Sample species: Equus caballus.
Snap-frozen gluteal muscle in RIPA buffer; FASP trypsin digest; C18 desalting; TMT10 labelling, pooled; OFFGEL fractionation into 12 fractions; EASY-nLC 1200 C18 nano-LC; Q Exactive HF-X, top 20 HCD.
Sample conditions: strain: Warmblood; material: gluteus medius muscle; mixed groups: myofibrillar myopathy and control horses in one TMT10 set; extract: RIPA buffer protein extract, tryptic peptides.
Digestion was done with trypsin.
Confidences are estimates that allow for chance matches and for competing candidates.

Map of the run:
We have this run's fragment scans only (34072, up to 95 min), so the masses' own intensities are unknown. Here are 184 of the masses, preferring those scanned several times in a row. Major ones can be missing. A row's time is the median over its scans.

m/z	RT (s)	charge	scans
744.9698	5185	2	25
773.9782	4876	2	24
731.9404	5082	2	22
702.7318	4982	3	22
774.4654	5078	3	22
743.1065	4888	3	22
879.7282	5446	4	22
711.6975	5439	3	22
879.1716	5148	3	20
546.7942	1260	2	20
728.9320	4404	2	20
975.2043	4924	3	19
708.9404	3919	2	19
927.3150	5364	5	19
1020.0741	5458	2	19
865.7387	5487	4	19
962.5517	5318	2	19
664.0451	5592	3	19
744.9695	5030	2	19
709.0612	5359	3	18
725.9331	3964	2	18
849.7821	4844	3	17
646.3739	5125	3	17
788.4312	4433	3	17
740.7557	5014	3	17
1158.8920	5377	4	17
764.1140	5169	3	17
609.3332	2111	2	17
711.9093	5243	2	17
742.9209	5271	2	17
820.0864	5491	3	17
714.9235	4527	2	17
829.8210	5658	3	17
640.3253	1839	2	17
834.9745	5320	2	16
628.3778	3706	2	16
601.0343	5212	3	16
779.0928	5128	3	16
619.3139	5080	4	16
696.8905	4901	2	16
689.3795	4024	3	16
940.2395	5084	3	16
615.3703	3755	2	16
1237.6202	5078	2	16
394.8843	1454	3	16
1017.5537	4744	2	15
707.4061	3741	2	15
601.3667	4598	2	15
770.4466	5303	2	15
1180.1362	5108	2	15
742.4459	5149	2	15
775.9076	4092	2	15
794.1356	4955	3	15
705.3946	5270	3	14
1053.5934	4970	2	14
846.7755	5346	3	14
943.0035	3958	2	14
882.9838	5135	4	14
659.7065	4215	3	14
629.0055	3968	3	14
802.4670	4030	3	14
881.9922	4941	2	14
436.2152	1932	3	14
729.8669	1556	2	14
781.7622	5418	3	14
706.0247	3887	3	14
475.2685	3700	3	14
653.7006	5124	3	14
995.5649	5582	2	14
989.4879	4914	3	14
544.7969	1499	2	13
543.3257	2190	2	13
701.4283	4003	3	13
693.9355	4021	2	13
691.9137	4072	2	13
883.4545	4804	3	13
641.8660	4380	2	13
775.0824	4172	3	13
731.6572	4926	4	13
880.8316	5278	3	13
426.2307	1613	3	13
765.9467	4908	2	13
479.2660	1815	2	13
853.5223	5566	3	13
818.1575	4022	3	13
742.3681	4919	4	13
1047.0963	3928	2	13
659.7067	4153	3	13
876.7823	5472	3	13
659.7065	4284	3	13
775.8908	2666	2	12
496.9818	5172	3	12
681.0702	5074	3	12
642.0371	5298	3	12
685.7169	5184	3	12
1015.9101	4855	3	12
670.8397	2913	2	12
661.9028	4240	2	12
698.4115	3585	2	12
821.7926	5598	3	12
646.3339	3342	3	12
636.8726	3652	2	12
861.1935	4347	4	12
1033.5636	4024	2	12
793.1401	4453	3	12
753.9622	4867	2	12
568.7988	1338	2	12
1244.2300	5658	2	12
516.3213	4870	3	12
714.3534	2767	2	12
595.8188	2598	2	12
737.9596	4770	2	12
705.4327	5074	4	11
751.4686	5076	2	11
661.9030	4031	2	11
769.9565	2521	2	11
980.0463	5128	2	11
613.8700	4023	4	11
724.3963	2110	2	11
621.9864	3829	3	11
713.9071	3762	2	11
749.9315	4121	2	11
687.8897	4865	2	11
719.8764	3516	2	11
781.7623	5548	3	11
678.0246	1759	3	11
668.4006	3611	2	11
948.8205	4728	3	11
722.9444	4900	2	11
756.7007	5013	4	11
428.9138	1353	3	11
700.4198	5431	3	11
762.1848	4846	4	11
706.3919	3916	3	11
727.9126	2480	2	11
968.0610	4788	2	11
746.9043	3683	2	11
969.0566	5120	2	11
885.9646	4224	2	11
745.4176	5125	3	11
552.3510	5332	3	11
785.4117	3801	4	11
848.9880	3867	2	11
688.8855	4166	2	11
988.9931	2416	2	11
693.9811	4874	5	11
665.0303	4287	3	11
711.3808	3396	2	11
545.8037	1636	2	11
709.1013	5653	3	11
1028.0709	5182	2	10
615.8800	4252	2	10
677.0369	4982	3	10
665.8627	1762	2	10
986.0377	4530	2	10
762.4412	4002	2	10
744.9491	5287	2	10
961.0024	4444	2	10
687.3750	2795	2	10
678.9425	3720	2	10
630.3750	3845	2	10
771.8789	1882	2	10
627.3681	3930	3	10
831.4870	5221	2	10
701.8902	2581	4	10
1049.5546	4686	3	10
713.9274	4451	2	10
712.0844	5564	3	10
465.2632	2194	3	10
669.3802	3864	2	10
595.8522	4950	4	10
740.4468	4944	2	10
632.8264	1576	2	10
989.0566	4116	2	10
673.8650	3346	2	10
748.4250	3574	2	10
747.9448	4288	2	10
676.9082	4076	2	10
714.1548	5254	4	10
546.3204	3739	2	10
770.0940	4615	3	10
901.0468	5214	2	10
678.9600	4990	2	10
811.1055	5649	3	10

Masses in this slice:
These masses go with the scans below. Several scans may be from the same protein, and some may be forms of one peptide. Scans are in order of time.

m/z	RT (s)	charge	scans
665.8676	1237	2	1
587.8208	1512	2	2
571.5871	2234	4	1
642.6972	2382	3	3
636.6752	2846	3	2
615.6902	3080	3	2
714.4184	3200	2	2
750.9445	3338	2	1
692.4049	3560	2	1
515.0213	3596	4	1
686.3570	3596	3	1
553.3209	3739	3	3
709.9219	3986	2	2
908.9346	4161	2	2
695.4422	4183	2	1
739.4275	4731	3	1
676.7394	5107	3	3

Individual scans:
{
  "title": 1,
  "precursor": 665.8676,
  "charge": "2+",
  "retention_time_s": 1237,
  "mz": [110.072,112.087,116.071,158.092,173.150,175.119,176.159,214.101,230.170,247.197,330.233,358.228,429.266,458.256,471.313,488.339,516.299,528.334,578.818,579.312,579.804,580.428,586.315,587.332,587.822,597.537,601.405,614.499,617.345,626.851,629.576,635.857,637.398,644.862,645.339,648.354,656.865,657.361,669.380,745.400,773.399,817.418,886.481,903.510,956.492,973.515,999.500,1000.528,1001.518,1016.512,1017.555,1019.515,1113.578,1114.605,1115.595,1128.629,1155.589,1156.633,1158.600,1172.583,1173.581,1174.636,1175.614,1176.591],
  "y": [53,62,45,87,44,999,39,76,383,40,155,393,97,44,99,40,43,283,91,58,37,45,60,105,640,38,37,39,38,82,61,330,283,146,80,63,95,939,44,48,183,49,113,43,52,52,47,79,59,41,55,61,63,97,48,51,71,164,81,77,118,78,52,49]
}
Hits: {"(tmt)-QASEQLNRR": "very strong"}
Protein: Dystrophin (DMD, A0A9L0RJK9)
Labelled peaks:
175.119: y1
657.361: parent-NH3^2+
358.228: b1
230.170: intact tag
773.399: b5
1156.633: b8
330.233: a1
886.481: b6
429.266: b2
656.865: parent-H2O^2+
578.818: b8^2+
158.092: y1-NH3
645.339: b4
1000.528: b7
112.087: R-NH3 immonium
956.492: y8-NH3
973.515: y8
1128.629: a8
745.400: a5
669.380: y5-NH3
516.299: b3
617.345: a4

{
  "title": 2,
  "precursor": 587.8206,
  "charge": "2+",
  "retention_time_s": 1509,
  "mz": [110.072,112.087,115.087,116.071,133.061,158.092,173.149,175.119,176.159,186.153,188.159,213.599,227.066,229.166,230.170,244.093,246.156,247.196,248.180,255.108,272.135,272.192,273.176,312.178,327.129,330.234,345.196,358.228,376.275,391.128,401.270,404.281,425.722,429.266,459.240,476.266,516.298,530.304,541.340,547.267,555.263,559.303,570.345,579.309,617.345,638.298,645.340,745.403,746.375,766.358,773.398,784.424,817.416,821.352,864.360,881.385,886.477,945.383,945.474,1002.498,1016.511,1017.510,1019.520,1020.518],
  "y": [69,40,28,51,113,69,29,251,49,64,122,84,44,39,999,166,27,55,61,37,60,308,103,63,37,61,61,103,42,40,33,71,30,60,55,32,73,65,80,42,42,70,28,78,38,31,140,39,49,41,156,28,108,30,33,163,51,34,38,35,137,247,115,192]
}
Compared with scan 1, the neutral mass is about 156.09 Da lighter. Recurring here: that scan's b1, b2, b3, b4, b5, b6 and y1. Shifted by that mass: scan 1's y8 to 817.416 (y7 here).
Hits: {"(tmt)-QASEQLNR": "very strong"}
Protein: Dystrophin (DMD, A0A9L0RJK9)
Labelled peaks:
230.170: intact tag
175.119: y1
773.398: b5
645.340: b4
817.416: y7
358.228: b1
579.309: parent-NH3^2+
516.298: b3
158.092: y1-NH3
530.304: y4
330.234: a1
272.135: y2-NH3
429.266: b2
886.477: b6
746.375: y6
112.087: R-NH3 immonium
745.403: a5
617.345: a4
401.270: a2

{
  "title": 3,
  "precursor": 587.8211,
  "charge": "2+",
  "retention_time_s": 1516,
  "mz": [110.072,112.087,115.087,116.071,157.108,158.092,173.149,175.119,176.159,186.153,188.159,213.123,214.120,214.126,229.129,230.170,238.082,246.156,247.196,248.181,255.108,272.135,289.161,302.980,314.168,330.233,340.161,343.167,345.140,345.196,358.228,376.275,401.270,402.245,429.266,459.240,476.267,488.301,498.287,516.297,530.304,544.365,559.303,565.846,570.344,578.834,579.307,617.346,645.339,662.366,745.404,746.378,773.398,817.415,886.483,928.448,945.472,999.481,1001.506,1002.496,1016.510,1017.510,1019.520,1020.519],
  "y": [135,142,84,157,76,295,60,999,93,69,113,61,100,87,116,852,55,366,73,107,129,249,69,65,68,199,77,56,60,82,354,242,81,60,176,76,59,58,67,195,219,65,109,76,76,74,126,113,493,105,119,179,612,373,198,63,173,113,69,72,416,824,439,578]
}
The same precursor as scan 2 and at about the same time. The peaks in common include that scan's b3, b4, b5, b6, y1, y4, y6 and y7.
Hits: {"(tmt)-QASEQLNR": "very strong"}
Protein: Dystrophin (DMD, A0A9L0RJK9)
Labelled peaks:
175.119: y1
230.170: intact tag
773.398: b5
645.339: b4
817.415: y7
358.228: b1
158.092: y1-NH3
272.135: y2-NH3
530.304: y4
330.233: a1
886.483: b6
516.297: b3
746.378: y6
429.266: b2
112.087: R-NH3 immonium
579.307: parent-NH3^2+
745.404: a5
617.346: a4
401.270: a2
157.108: y1-H2O
289.161: y2
498.287: b3-H2O
345.140: int(SEQ)
402.245: y3
488.301: a3

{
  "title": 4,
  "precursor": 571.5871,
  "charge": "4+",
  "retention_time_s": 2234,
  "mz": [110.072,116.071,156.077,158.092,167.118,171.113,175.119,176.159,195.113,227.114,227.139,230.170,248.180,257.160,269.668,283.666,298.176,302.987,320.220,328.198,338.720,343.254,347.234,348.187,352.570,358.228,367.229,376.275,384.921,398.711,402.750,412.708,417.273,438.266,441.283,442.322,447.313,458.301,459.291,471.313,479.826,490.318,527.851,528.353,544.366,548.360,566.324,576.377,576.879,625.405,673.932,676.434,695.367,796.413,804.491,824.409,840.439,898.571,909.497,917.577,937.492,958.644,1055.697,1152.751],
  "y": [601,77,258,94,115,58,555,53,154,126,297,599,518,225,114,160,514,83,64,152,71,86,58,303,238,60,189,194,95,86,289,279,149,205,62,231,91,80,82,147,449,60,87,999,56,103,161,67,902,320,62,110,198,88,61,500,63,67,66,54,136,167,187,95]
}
Hits: {"(tmt)-HAQEELPPPPPQK(tmt)K(tmt)": "very strong"}
Protein: Dystrophin (DMD, A0A9L0RJK9)
Labelled peaks:
528.353: y5^2+
576.879: y6^2+
110.072: H immonium
230.170: intact tag
824.409: b5
479.826: y4^2+
625.405: y7^2+
348.187: b4^2+
412.708: b5^2+
352.570: y5^3+
438.266: b2
695.367: b4
376.275: y1
367.229: b1
1055.697: y5
958.644: y4
566.324: b3
283.666: b3^2+
195.113: int(PP)
417.273: y7^3+
471.313: y4-NH3^2+
937.492: b6
167.118: int(PP-CO)
1152.751: y6
384.921: y6^3+
796.413: a5
909.497: a6
320.220: y4^3+
673.932: y8^2+

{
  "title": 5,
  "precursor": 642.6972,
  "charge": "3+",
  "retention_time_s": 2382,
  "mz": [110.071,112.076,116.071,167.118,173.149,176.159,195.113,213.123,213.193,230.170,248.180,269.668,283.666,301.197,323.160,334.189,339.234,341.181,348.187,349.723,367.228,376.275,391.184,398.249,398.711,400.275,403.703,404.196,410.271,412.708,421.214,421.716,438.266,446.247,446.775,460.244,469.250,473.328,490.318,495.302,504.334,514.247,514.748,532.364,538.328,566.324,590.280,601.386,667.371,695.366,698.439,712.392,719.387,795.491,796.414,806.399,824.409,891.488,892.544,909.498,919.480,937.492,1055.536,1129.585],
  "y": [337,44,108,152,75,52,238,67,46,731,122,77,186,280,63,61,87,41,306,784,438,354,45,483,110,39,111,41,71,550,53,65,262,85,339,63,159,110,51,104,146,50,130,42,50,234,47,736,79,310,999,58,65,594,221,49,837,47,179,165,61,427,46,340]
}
Against scan 4, this peptide measures about 357.25 Da lighter. Shared peaks include that scan's b3, b3^2+, b4, b4^2+, b5, b5^2+, b6 and y1. Moved by the same mass, divided by the ion's charge: scan 4's y4 to 601.386 (y3 here), y4^2+ to 301.197 (y3^2+ here), y5 to 698.439 (y4 here), y5^2+ to 349.723 (y4^2+ here), y6 to 795.491 (y5 here).
Hits: {"(tmt)-HAQEELPPPPPQK(tmt)": "very strong"}
Protein: Dystrophin (DMD, A0A9L0RJK9)
Labelled peaks:
698.439: y4
824.409: b5
349.723: y4^2+
601.386: y3
230.170: intact tag
795.491: y5
412.708: b5^2+
398.249: y5^2+
367.228: b1
937.492: b6
376.275: y1
446.775: y6^2+
110.071: H immonium
695.366: b4
348.187: b4^2+
301.197: y3^2+
438.266: b2
195.113: int(PP)
566.324: b3
796.414: a5
283.666: b3^2+
892.544: y6
909.498: a6
469.250: b6^2+
167.118: int(PP-CO)
504.334: y2
403.703: b5-H2O^2+
495.302: y7^2+
339.234: a1
667.371: a4
410.271: a2
460.244: b6-H2O^2+
919.480: b6-H2O
538.328: a3
806.399: b5-H2O
404.196: b5-NH3^2+

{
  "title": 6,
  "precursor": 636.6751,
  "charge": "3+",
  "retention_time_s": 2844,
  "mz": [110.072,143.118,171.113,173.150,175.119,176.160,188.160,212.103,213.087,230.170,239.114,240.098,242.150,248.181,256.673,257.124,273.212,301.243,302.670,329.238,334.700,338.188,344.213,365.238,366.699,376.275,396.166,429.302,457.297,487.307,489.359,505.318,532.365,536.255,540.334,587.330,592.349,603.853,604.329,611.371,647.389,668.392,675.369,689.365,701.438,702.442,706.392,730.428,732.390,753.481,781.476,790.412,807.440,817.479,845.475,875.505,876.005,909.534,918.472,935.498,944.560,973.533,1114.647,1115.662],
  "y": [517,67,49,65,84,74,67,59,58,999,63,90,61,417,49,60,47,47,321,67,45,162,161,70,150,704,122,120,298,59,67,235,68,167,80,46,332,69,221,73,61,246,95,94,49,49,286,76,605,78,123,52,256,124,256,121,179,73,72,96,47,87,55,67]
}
Hits: {"(tmt)-NIM(ox)AGLQQTNSEK(tmt)": "very strong"}
Protein: Dystrophin (DMD, A0A9L0RJK9)
Labelled peaks:
230.170: intact tag
376.275: y1
732.390: b5
592.349: y3
457.297: b2
706.392: y4
807.440: y5
845.475: b6
668.392: b5-CH4SO
505.318: y2
604.329: b3
344.213: b1
817.479: a6
781.476: b6-CH4SO
429.302: a2
935.498: y6
675.369: b4
689.365: y4-NH3
973.533: b7
540.334: b3-CH4SO
611.371: b4-CH4SO
909.534: b7-CH4SO
918.472: y6-NH3
143.118: int(GL-CO)
242.150: int(LQ)
257.124: int(QQ)
487.307: y2-H2O
790.412: y5-NH3
171.113: int(GL)

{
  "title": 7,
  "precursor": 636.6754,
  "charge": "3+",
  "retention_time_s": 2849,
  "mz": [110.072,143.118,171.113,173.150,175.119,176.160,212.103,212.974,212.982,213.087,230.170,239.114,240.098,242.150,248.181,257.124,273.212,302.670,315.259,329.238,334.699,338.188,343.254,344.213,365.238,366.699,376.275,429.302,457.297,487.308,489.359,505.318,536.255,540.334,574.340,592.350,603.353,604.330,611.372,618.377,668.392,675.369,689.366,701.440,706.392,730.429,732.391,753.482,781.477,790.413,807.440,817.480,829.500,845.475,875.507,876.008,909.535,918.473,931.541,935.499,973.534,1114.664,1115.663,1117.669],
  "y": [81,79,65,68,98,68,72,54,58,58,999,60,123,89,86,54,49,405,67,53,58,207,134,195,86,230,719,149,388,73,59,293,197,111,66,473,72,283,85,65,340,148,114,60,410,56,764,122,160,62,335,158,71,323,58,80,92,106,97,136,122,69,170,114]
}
Same precursor as scan 6 and at about the same time. Recurring here: that scan's b6, b7, y1, y2, y3, y4, y5 and y6.
Hits: {"(tmt)-NIM(ox)AGLQQTNSEK(tmt)": "very strong"}
Protein: Dystrophin (DMD, A0A9L0RJK9)
Labelled peaks:
230.170: intact tag
732.391: b5
376.275: y1
592.350: y3
706.392: y4
457.297: b2
668.392: b5-CH4SO
807.440: y5
845.475: b6
505.318: y2
604.330: b3
344.213: b1
781.477: b6-CH4SO
817.480: a6
429.302: a2
675.369: b4
935.499: y6
973.534: b7
689.366: y4-NH3
540.334: b3-CH4SO
918.473: y6-NH3
909.535: b7-CH4SO
242.150: int(LQ)
611.372: b4-CH4SO
143.118: int(GL-CO)
487.308: y2-H2O
574.340: y3-H2O
171.113: int(GL)
790.413: y5-NH3
257.124: int(QQ)

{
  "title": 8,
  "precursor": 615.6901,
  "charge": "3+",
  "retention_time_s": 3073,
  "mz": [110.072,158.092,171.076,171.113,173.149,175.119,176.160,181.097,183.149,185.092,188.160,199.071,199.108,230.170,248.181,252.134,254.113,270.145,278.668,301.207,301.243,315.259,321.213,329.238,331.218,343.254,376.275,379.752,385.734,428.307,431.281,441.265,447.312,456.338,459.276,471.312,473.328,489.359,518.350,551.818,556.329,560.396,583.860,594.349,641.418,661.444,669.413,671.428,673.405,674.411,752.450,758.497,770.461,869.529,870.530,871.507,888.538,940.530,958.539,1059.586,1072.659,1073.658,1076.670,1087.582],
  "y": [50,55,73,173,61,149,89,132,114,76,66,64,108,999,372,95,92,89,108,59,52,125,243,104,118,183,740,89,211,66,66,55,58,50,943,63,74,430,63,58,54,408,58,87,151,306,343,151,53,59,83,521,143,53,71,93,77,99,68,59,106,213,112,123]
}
Hits: {"(tmt)-TQPITTSEPTAIK(tmt)": "very strong"}
Protein: Dystrophin (DMD, A0A9L0RJK9)
Labelled peaks:
230.170: intact tag
459.276: b2
376.275: y1
758.497: y5
489.359: y2
560.396: y3
669.413: b4
661.444: y4
171.113: int(PT-CO)
641.418: a4
770.461: b5
181.097: int(PT-H2O)
1087.582: b8
331.218: b1
199.108: int(PT)
940.530: b7-H2O
252.134: int(PTA-H2O)
871.507: b6
379.752: y5^2+
270.145: int(PTA)
752.450: b5-H2O
958.539: b7
431.281: a2
1059.586: a8
441.265: b2-H2O
556.329: b3
869.529: y6-H2O

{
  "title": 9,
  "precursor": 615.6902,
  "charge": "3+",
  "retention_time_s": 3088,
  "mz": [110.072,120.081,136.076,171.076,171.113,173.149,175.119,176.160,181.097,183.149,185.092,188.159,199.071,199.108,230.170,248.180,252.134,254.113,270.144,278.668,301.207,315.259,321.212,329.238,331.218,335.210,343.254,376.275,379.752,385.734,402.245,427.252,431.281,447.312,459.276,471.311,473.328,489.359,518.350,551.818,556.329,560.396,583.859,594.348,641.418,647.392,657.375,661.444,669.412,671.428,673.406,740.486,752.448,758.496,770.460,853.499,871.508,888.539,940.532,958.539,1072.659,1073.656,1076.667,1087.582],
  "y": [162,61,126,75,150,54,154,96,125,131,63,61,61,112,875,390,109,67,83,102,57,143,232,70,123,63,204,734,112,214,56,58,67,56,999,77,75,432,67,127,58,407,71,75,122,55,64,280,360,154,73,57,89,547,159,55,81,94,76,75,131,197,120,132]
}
Same precursor as scan 8 and at about the same time. Shared peaks include that scan's b7, b8, y1, y2, y3, y4, y5 and y5^2+.
Hits: {"(tmt)-TQPITTSEPTAIK(tmt)": "very strong"}
Protein: Dystrophin (DMD, A0A9L0RJK9)
Labelled peaks:
459.276: b2
230.170: intact tag
376.275: y1
758.496: y5
489.359: y2
560.396: y3
669.412: b4
661.444: y4
770.460: b5
171.113: int(PT-CO)
1087.582: b8
181.097: int(PT-H2O)
331.218: b1
641.418: a4
379.752: y5^2+
199.108: int(PT)
252.134: int(PTA-H2O)
752.448: b5-H2O
270.144: int(PTA)
871.508: b6
940.532: b7-H2O
958.539: b7
431.281: a2
556.329: b3
740.486: y5-H2O
853.499: b6-H2O

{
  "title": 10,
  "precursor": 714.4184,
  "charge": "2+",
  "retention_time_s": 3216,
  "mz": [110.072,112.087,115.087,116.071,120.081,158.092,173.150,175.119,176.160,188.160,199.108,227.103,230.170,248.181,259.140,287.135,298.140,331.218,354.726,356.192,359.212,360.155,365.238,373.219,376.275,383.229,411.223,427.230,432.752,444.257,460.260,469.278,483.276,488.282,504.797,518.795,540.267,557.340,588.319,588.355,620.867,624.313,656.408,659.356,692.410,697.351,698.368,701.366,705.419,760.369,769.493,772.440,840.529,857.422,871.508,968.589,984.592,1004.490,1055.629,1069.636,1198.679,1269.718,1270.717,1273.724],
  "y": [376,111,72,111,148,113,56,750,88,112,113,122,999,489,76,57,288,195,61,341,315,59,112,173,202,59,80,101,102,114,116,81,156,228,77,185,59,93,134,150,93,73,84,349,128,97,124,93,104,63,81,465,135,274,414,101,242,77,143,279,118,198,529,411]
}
Hits: {"(tmt)-ETQALVLAPTR": "very strong"}
Protein: RNA helicase (EIF4A2, A0A9L0RLT1)
Labelled peaks:
230.170: intact tag
175.119: y1
772.440: b5
871.508: b6
659.356: b4
356.192: y3-NH3
359.212: b1
1069.636: y10
984.592: b7
331.218: a1
373.219: y3
1055.629: b8
840.529: y8
588.319: b3
460.260: b2
444.257: y4
199.108: int(PT)
158.092: y1-NH3
112.087: R-NH3 immonium
705.419: parent-H2O^2+
427.230: y4-NH3
968.589: y9
557.340: y5
656.408: y6
769.493: y7
259.140: y2-NH3
383.229: int(LAPT)

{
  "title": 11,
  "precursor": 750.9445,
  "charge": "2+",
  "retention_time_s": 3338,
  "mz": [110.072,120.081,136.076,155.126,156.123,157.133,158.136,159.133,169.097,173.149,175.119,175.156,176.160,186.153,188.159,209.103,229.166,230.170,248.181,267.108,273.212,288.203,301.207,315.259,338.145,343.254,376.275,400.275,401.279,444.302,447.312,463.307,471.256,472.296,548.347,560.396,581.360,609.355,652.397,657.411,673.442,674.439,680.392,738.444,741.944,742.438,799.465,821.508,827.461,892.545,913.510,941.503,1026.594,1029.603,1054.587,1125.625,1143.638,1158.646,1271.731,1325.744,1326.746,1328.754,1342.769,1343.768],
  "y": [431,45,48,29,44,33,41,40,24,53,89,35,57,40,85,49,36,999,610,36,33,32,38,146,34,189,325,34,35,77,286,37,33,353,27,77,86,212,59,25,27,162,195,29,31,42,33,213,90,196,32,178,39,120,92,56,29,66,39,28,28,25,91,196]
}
Hits: {"(tmt)-LEHAFNIAK(tmt)": "very strong"}
Protein: Dystrophin (DMD, A0A9L0RJK9)
Labelled peaks:
230.170: intact tag
110.072: H immonium
472.296: b2
376.275: y1
447.312: y2
821.508: y5
609.355: b3
892.545: y6
680.392: b4
343.254: b1
941.503: b6
674.439: y4
315.259: a1
1029.603: y7
1054.587: b7
827.461: b5
581.360: a3
560.396: y3
444.302: a2
1158.646: y8
652.397: a4
1125.625: b8
209.103: int(HA)
120.081: F immonium
742.438: parent-NH3^2+
1026.594: a7
267.108: int(EH)
338.145: int(EHA)
799.465: a5
471.256: b6^2+
913.510: a6
741.944: parent-H2O^2+
657.411: y4-NH3

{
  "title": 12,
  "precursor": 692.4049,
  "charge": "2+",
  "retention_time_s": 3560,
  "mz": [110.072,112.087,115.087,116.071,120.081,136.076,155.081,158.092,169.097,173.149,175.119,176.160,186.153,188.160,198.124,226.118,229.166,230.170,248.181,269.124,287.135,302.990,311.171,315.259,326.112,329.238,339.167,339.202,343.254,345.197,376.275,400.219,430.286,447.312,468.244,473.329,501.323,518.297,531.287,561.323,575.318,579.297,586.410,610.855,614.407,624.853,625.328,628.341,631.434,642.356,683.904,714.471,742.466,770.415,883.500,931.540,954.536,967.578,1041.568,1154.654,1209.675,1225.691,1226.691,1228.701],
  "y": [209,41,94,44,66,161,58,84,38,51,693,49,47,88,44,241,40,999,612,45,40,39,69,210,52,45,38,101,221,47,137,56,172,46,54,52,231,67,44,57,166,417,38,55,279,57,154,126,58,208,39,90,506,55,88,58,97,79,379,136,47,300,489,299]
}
Hits: {"(tmt)-LSALQPQIER": "very strong"}
Protein: Dystrophin (DMD, A0A9L0RJK9)
Labelled peaks:
230.170: intact tag
175.119: y1
742.466: b5
1041.568: y9
614.407: b4
501.323: b3
343.254: b1
315.259: a1
642.356: y5
430.286: b2
625.328: y5-NH3
339.202: int(LQP)
954.536: y8
714.471: a5
883.500: y7
158.092: y1-NH3
967.578: b7
400.219: y3-NH3
770.415: y6
468.244: int(PQIE)
473.329: a3
112.087: R-NH3 immonium
287.135: y2-NH3
683.904: parent-NH3^2+
586.410: a4

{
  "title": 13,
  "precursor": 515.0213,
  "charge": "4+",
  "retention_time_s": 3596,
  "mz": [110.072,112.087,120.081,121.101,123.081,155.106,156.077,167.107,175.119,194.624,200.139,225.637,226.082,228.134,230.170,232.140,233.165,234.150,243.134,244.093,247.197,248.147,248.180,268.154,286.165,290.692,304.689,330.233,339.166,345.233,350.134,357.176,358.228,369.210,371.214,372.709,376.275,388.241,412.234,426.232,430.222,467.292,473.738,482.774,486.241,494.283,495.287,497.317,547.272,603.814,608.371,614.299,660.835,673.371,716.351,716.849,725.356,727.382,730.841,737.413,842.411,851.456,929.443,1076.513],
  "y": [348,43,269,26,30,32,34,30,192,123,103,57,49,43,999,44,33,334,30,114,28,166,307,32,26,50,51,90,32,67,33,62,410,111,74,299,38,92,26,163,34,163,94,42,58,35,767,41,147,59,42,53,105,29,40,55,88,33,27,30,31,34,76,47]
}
Hits: {"(tmt)-QHIENLFSDLQDGRR": "very strong"}
Protein: Dystrophin (DMD, A0A9L0RJK9)
Labelled peaks:
230.170: intact tag
495.287: b2
358.228: b1
110.072: H immonium
372.709: y6^2+
120.081: F immonium
175.119: y1
248.147: b2^2+
426.232: b5^2+
467.292: a2
547.272: y9^2+
194.624: y3^2+
244.093: int(EN)
369.210: b4^2+
660.835: y11^2+
200.139: int(NL-CO)
473.738: y8^2+
388.241: y3
330.233: a1
725.356: y12^2+
929.443: y8-NH3
371.214: y3-NH3
357.176: int(IEN)
603.814: y10^2+
486.241: y4-NH3
716.849: y12-NH3^2+
614.299: y5-NH3
304.689: b3^2+
226.082: int(EN-H2O)
1076.513: y9-NH3
228.134: int(NL)
112.087: R-NH3 immonium
608.371: b3
482.774: b6^2+
716.351: y12-H2O^2+
430.222: y7^2+
851.456: b5
727.382: y6-NH3
350.134: int(FSD)
339.166: int(IEN-H2O)
842.411: y7-NH3
243.134: y4-H2O^2+
737.413: b4

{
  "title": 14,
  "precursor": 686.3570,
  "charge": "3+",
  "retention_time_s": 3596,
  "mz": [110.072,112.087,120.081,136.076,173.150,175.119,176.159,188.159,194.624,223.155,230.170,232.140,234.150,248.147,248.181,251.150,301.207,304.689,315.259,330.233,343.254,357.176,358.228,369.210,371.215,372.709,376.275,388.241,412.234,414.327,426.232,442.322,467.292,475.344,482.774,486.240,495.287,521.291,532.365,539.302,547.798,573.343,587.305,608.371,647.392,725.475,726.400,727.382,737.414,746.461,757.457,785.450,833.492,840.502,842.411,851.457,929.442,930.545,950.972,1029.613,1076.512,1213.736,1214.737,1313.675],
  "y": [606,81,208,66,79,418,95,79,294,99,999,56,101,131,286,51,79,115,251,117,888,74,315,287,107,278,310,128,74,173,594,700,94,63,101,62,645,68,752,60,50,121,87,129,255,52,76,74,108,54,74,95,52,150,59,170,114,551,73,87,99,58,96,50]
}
The same neutral mass as scan 13, at another charge and at about the same time. Recurring here: scan 13's b4^2+, b5, b5^2+, b6^2+, y1, y3, y3^2+ and y6^2+.
Hits: {"(tmt)-QHIENLFSDLQDGRR": "very strong"}
Protein: Dystrophin (DMD, A0A9L0RJK9)
Labelled peaks:
230.170: intact tag
495.287: b2
110.072: H immonium
426.232: b5^2+
175.119: y1
358.228: b1
194.624: y3^2+
369.210: b4^2+
372.709: y6^2+
120.081: F immonium
851.457: b5
248.147: b2^2+
608.371: b3
388.241: y3
330.233: a1
304.689: b3^2+
929.442: y8-NH3
737.414: b4
371.215: y3-NH3
482.774: b6^2+
223.155: int(HI-CO)
1076.512: y9-NH3
467.292: a2
112.087: R-NH3 immonium
726.400: y6-H2O
357.176: int(IEN)
727.382: y6-NH3
486.240: y4-NH3
842.411: y7-NH3
251.150: int(HI)
547.798: b7-NH3^2+
1313.675: b9

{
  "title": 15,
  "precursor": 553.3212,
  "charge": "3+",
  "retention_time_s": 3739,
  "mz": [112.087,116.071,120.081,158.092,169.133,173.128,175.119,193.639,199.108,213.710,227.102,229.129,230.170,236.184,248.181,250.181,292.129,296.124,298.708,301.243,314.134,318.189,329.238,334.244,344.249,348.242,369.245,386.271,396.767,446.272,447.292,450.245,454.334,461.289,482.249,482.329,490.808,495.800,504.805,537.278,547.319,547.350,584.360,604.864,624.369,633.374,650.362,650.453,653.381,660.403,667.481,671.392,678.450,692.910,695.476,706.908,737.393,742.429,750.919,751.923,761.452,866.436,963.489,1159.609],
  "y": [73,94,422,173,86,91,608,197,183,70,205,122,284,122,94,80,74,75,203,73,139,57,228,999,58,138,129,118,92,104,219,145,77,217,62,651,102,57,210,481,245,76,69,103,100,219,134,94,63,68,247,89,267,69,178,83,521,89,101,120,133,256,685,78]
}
Hits: {"(tmt)-RLPVPESISGFAR": "very strong"}
Protein: CDGSH iron-sulfur domain-containing protein 2 (CISD2, A0A9L0TJ72)
Labelled peaks:
963.489: y9
482.329: b2-NH3
175.119: y1
737.393: y7
537.278: y5
120.081: F immonium
230.170: intact tag
678.450: b4-NH3
866.436: y8
667.481: a4
547.319: parent-H2O^3+
633.374: b10^2+
461.289: b6^2+
504.805: b7^2+
227.102: int(PE)
298.708: b3^2+
193.639: b1^2+
199.108: int(PE-CO)
695.476: b4
158.092: y1-NH3
450.245: y4
314.134: int(PES)
348.242: b4^2+
650.362: y6
229.129: y2-NH3
386.271: b1
604.864: b9^2+
624.369: b10-H2O^2+
396.767: b5^2+
742.429: b12^2+
706.908: b11^2+
250.181: b2^2+
1159.609: y11
296.124: int(PES-H2O)
292.129: int(SGF)
112.087: R-NH3 immonium
482.249: y9^2+
495.800: b7-H2O^2+

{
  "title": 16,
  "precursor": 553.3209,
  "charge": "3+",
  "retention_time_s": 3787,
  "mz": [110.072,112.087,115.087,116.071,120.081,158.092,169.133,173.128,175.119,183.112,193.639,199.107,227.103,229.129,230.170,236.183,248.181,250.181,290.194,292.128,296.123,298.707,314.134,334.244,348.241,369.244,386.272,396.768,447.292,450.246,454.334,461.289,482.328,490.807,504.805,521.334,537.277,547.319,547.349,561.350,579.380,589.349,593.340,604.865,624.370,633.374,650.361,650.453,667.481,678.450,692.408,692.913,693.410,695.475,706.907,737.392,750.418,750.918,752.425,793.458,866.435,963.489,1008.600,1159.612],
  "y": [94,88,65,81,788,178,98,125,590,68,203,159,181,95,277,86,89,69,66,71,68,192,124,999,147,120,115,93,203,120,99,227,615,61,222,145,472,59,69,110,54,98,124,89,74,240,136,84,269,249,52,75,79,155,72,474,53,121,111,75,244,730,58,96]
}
Same precursor as scan 15. The peaks in common include scan 15's y1, y4, y5, y6, y7, y8, y9 and y11.
Hits: {"(tmt)-RLPVPESISGFAR": "very strong"}
Protein: CDGSH iron-sulfur domain-containing protein 2 (CISD2, A0A9L0TJ72)
Labelled peaks:
120.081: F immonium
963.489: y9
482.328: b2-NH3
175.119: y1
737.392: y7
537.277: y5
230.170: intact tag
667.481: a4
678.450: b4-NH3
866.435: y8
633.374: b10^2+
461.289: b6^2+
504.805: b7^2+
193.639: b1^2+
298.707: b3^2+
227.103: int(PE)
158.092: y1-NH3
199.107: int(PE-CO)
695.475: b4
348.241: b4^2+
650.361: y6
314.134: int(PES)
450.246: y4
386.272: b1
561.350: b8^2+
1159.612: y11
229.129: y2-NH3
396.768: b5^2+
604.865: b9^2+
112.087: R-NH3 immonium
624.370: b10-H2O^2+
706.907: b11^2+
292.128: int(SGF)
250.181: b2^2+
296.123: int(PES-H2O)
290.194: b3-NH3^2+
547.319: parent-H2O^3+
1008.600: b7
579.380: b3-NH3

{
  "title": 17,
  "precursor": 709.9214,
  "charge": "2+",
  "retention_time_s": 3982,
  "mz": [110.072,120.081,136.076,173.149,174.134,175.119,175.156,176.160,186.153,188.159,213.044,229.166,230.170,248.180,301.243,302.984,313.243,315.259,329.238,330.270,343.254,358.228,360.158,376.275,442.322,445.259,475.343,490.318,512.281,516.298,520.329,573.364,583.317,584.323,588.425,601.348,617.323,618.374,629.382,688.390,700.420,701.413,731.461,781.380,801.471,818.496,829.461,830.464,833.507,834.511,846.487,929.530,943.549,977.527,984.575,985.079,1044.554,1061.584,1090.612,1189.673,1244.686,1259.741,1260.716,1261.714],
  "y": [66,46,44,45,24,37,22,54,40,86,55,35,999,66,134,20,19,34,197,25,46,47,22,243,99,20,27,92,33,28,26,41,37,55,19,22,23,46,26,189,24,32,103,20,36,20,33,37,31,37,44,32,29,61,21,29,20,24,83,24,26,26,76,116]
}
Hits: {"(tmt)-VLMDLQNK(tmt)": "very strong"}
Protein: Dystrophin (DMD, A0A9L0RJK9)
Labelled peaks:
230.170: intact tag
376.275: y1
329.238: b1
688.390: b4
301.243: a1
731.461: y4
442.322: b2
490.318: y2
1090.612: y7
977.527: y6
618.374: y3
846.487: y5
573.364: b3
801.471: b5
829.461: y5-NH3
701.413: parent-NH3^2+
929.530: b6
360.158: int(LMD)
601.348: y3-NH3
Likely interfering peptide: (tmt)-QSALAELVK(tmt) [z=2] - b2 445.259, y2 475.343, b3 516.298, y3 588.425, b4 629.382, b5 700.420

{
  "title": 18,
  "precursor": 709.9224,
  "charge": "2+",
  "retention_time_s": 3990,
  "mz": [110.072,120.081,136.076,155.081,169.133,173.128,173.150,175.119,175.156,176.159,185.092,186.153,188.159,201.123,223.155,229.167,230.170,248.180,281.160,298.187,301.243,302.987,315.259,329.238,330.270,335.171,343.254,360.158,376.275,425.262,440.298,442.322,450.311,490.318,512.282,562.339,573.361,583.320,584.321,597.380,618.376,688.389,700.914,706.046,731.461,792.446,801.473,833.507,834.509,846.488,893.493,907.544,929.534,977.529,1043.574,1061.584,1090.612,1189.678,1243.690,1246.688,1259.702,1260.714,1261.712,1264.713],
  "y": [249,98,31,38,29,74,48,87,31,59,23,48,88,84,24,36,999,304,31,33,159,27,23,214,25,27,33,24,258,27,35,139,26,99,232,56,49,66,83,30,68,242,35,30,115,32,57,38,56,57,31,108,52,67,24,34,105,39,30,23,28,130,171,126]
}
Same precursor as scan 17 and at about the same time. Recurring here: scan 17's b6, y1, y2, y3, y4, y5, y6 and y7.
Hits: {"(tmt)-VLMDLQNK(tmt)": "very strong"}
Protein: Dystrophin (DMD, A0A9L0RJK9)
Labelled peaks:
230.170: intact tag
376.275: y1
688.389: b4
329.238: b1
301.243: a1
442.322: b2
731.461: y4
1090.612: y7
490.318: y2
618.376: y3
977.529: y6
801.473: b5
846.488: y5
929.534: b6
573.361: b3
700.914: parent-H2O^2+
1043.574: b7
360.158: int(LMD)

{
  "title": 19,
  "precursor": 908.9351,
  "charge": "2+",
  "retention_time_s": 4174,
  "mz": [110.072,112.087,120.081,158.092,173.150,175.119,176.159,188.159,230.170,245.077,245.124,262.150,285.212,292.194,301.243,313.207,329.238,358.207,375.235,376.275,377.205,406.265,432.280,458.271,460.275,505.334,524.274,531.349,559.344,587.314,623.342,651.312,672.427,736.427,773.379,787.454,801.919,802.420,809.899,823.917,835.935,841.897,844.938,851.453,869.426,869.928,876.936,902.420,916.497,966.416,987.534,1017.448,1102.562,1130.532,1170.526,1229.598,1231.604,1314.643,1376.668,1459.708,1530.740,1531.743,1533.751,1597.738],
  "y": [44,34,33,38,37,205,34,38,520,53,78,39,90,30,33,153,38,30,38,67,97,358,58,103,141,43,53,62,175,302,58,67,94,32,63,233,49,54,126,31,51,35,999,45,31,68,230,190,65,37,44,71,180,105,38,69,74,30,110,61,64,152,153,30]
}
Hits: {"(tmt)-M(ox)FVLDEADEM(ox)LSR": "strong"}
Protein: RNA helicase (EIF4A2, A0A9L0RLT1)
Labelled peaks:
230.170: intact tag
587.314: y5-CH4SO
787.454: b5-CH4SO
876.936: parent-CH4SO^2+
175.119: y1
902.420: y8-CH4SO
1102.562: b8-CH4SO
559.344: b3-CH4SO
460.275: b2-CH4SO
1376.668: y12-CH4SO
1130.532: y10-CH4SO
458.271: y4-CH4SO
377.205: b1
672.427: b4-CH4SO
245.124: y2-NH3
1231.604: b9-CH4SO
1017.448: y9-CH4SO
1229.598: y11-CH4SO
651.312: y5
916.497: b6-CH4SO
773.379: y7-CH4SO
623.342: b3
524.274: b2
851.453: b5
987.534: b7-CH4SO
262.150: y2
158.092: y1-NH3
375.235: y3
966.416: y8
112.087: R-NH3 immonium
120.081: F immonium
736.427: b4
358.207: y3-NH3

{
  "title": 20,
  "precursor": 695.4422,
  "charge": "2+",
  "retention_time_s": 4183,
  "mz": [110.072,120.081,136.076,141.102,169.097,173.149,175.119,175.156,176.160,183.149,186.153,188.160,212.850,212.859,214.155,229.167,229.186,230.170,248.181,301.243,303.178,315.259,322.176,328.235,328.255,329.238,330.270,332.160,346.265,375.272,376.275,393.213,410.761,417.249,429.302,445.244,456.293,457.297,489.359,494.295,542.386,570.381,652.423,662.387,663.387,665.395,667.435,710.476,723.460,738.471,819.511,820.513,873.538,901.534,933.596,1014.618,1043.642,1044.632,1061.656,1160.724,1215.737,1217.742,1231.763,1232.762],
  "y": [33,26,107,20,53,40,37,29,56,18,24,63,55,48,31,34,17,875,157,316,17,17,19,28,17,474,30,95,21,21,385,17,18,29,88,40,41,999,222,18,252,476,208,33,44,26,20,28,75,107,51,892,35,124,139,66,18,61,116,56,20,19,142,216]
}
Hits: {"(tmt)-VQLPAYLK(tmt)": "very strong"}
Protein: CDGSH iron-sulfur domain-containing protein 2 (CISD2, A0A9L0TJ72)
Labelled peaks:
457.297: b2
820.513: y5
230.170: intact tag
570.381: b3
329.238: b1
376.275: y1
301.243: a1
542.386: a3
489.359: y2
652.423: y3
933.596: y6
901.534: b6
1061.656: y7
738.471: b5
136.076: Y immonium
332.160: int(PAY)
429.302: a2
723.460: y4
1014.618: b7
1044.632: y7-NH3
169.097: int(PA)
445.244: int(LPAY)
873.538: a6
710.476: a5
141.102: int(PA-CO)
667.435: b4
410.761: y5^2+

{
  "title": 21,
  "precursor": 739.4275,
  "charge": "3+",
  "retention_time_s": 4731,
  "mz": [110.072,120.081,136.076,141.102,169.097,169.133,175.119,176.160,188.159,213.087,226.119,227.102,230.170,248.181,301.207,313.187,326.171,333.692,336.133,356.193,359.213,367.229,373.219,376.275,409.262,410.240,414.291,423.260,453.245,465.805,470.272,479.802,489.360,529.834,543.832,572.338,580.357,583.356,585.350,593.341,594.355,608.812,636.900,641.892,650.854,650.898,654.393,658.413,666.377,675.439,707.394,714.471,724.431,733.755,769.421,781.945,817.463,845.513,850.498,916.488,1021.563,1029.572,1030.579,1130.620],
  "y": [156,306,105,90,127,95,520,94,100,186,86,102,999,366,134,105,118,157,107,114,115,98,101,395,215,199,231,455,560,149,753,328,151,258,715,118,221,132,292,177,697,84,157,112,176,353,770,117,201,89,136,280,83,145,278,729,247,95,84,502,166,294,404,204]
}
Hits: {"(tmt)-EK(tmt)ELQTIFDALPPTR": "very strong"}
Protein: Dystrophin (DMD, A0A9L0RJK9)
Labelled peaks:
230.170: intact tag
654.393: y6
470.272: y4
781.945: b9^2+
543.832: b5^2+
594.355: b6^2+
453.245: y4-NH3
175.119: y1
916.488: y8
423.260: b3^2+
650.898: b7^2+
479.802: b4^2+
120.081: F immonium
1029.572: y9
585.350: b6-H2O^2+
769.421: y7
817.463: b10^2+
1130.620: y10
733.755: parent-NH3^3+
583.356: y5
359.213: b1
356.193: y3-NH3
641.892: b7-H2O^2+
373.219: y3
845.513: b3
724.431: b8^2+

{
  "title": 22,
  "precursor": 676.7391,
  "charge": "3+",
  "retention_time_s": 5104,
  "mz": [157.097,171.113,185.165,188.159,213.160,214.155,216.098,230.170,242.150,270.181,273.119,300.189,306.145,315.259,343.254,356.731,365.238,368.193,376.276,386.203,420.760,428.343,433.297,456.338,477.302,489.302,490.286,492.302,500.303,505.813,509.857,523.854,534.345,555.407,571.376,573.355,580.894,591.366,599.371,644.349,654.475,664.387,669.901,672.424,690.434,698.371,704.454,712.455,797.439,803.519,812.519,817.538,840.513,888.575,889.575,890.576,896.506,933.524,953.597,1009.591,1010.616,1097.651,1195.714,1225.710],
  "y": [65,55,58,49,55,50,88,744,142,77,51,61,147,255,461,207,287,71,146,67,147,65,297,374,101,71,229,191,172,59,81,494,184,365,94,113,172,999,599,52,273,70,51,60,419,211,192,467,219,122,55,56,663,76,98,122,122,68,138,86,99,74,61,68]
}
Hits: {"(tmt)-VGNVLQLGSQLVGTGK(tmt)": "very strong"}
Protein: Dystrophin (DMD, A0A9L0RJK9)
Labelled peaks:
591.366: y4
230.170: intact tag
840.513: b6
599.371: b4
712.455: b5
690.434: y5
433.297: y2
534.345: y3
500.303: b3
376.276: y1
953.597: b7
803.519: y6
573.355: y4-H2O
1010.616: b8
571.376: a4
216.098: int(GTG)
270.181: int(LVG)
1097.651: b9
1225.710: b10
386.203: int(QLGS)
672.424: y5-H2O
812.519: a6
273.119: int(GSQ)

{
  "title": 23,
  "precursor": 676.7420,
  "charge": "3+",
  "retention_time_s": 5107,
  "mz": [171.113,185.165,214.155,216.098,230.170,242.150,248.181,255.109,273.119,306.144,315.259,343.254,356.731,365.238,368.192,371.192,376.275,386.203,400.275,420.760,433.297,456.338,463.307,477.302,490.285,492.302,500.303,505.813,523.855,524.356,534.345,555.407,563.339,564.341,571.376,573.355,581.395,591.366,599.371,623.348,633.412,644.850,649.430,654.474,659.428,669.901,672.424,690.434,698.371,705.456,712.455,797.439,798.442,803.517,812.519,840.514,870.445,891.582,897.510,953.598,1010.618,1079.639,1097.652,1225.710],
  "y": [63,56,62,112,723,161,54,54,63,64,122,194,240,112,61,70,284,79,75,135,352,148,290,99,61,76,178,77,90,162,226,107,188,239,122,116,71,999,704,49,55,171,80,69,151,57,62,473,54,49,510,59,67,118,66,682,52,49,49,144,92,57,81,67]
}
Same precursor as scan 22 and at about the same time. Shared peaks include scan 22's b9, b10, y1, y2, y3, y4, y5 and y6.
Hits: {"(tmt)-VGNVLQLGSQLVGTGK(tmt)": "very strong"}
Protein: Dystrophin (DMD, A0A9L0RJK9)
Labelled peaks:
591.366: y4
230.170: intact tag
599.371: b4
840.514: b6
712.455: b5
690.434: y5
433.297: y2
376.275: y1
534.345: y3
500.303: b3
242.150: int(LQ)
953.598: b7
571.376: a4
803.517: y6
573.355: y4-H2O
216.098: int(SQ)
1010.618: b8
1097.652: b9
386.203: int(QLGS)
1225.710: b10
812.519: a6
171.113: int(LG)
273.119: int(GSQ)
214.155: int(LQ-CO)
672.424: y5-H2O
1079.639: b9-H2O
255.109: int(GSQ-H2O)

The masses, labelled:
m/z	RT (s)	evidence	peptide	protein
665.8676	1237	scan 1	(tmt)-QASEQLNRR	DMD
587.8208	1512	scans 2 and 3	(tmt)-QASEQLNR	DMD
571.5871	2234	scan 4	(tmt)-HAQEELPPPPPQK(tmt)K(tmt)	DMD
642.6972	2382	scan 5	(tmt)-HAQEELPPPPPQK(tmt)	DMD
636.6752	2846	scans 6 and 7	(tmt)-NIM(ox)AGLQQTNSEK(tmt)	DMD
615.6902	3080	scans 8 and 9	(tmt)-TQPITTSEPTAIK(tmt)	DMD
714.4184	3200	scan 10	(tmt)-ETQALVLAPTR	EIF4A2
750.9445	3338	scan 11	(tmt)-LEHAFNIAK(tmt)	DMD
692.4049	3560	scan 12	(tmt)-LSALQPQIER	DMD
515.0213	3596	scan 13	(tmt)-QHIENLFSDLQDGRR	DMD
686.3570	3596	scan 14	(tmt)-QHIENLFSDLQDGRR	DMD
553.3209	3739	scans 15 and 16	(tmt)-RLPVPESISGFAR	CISD2
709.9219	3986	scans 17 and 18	(tmt)-VLMDLQNK(tmt)	DMD
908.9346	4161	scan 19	(tmt)-M(ox)FVLDEADEM(ox)LSR	EIF4A2
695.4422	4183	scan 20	(tmt)-VQLPAYLK(tmt)	CISD2
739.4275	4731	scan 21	(tmt)-EK(tmt)ELQTIFDALPPTR	DMD
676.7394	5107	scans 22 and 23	(tmt)-VGNVLQLGSQLVGTGK(tmt)	DMD

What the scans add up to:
- Scans 1, 2, 3, 4, 5, 6, 7, 8, 9, 11, 12, 13, 14, 17, 18, 21, 22 and 23: 12 peptides of Dystrophin (DMD, A0A9L0RJK9). These scans cover residues 35-49, 126-138, 196-204, 397-412, 449-456, 699-712, 804-812, 856-868, 881-890 and 1071-1085 of its 3820 residues.
- Scans 10 and 19: 2 peptides of RNA helicase (EIF4A2, A0A9L0RLT1). These scans cover residues 102-112 and 180-192 of its 408 residues.
- Scans 15, 16 and 20: 2 peptides of CDGSH iron-sulfur domain-containing protein 2 (CISD2, A0A9L0TJ72). These scans cover residues 12-32 of its 176 residues.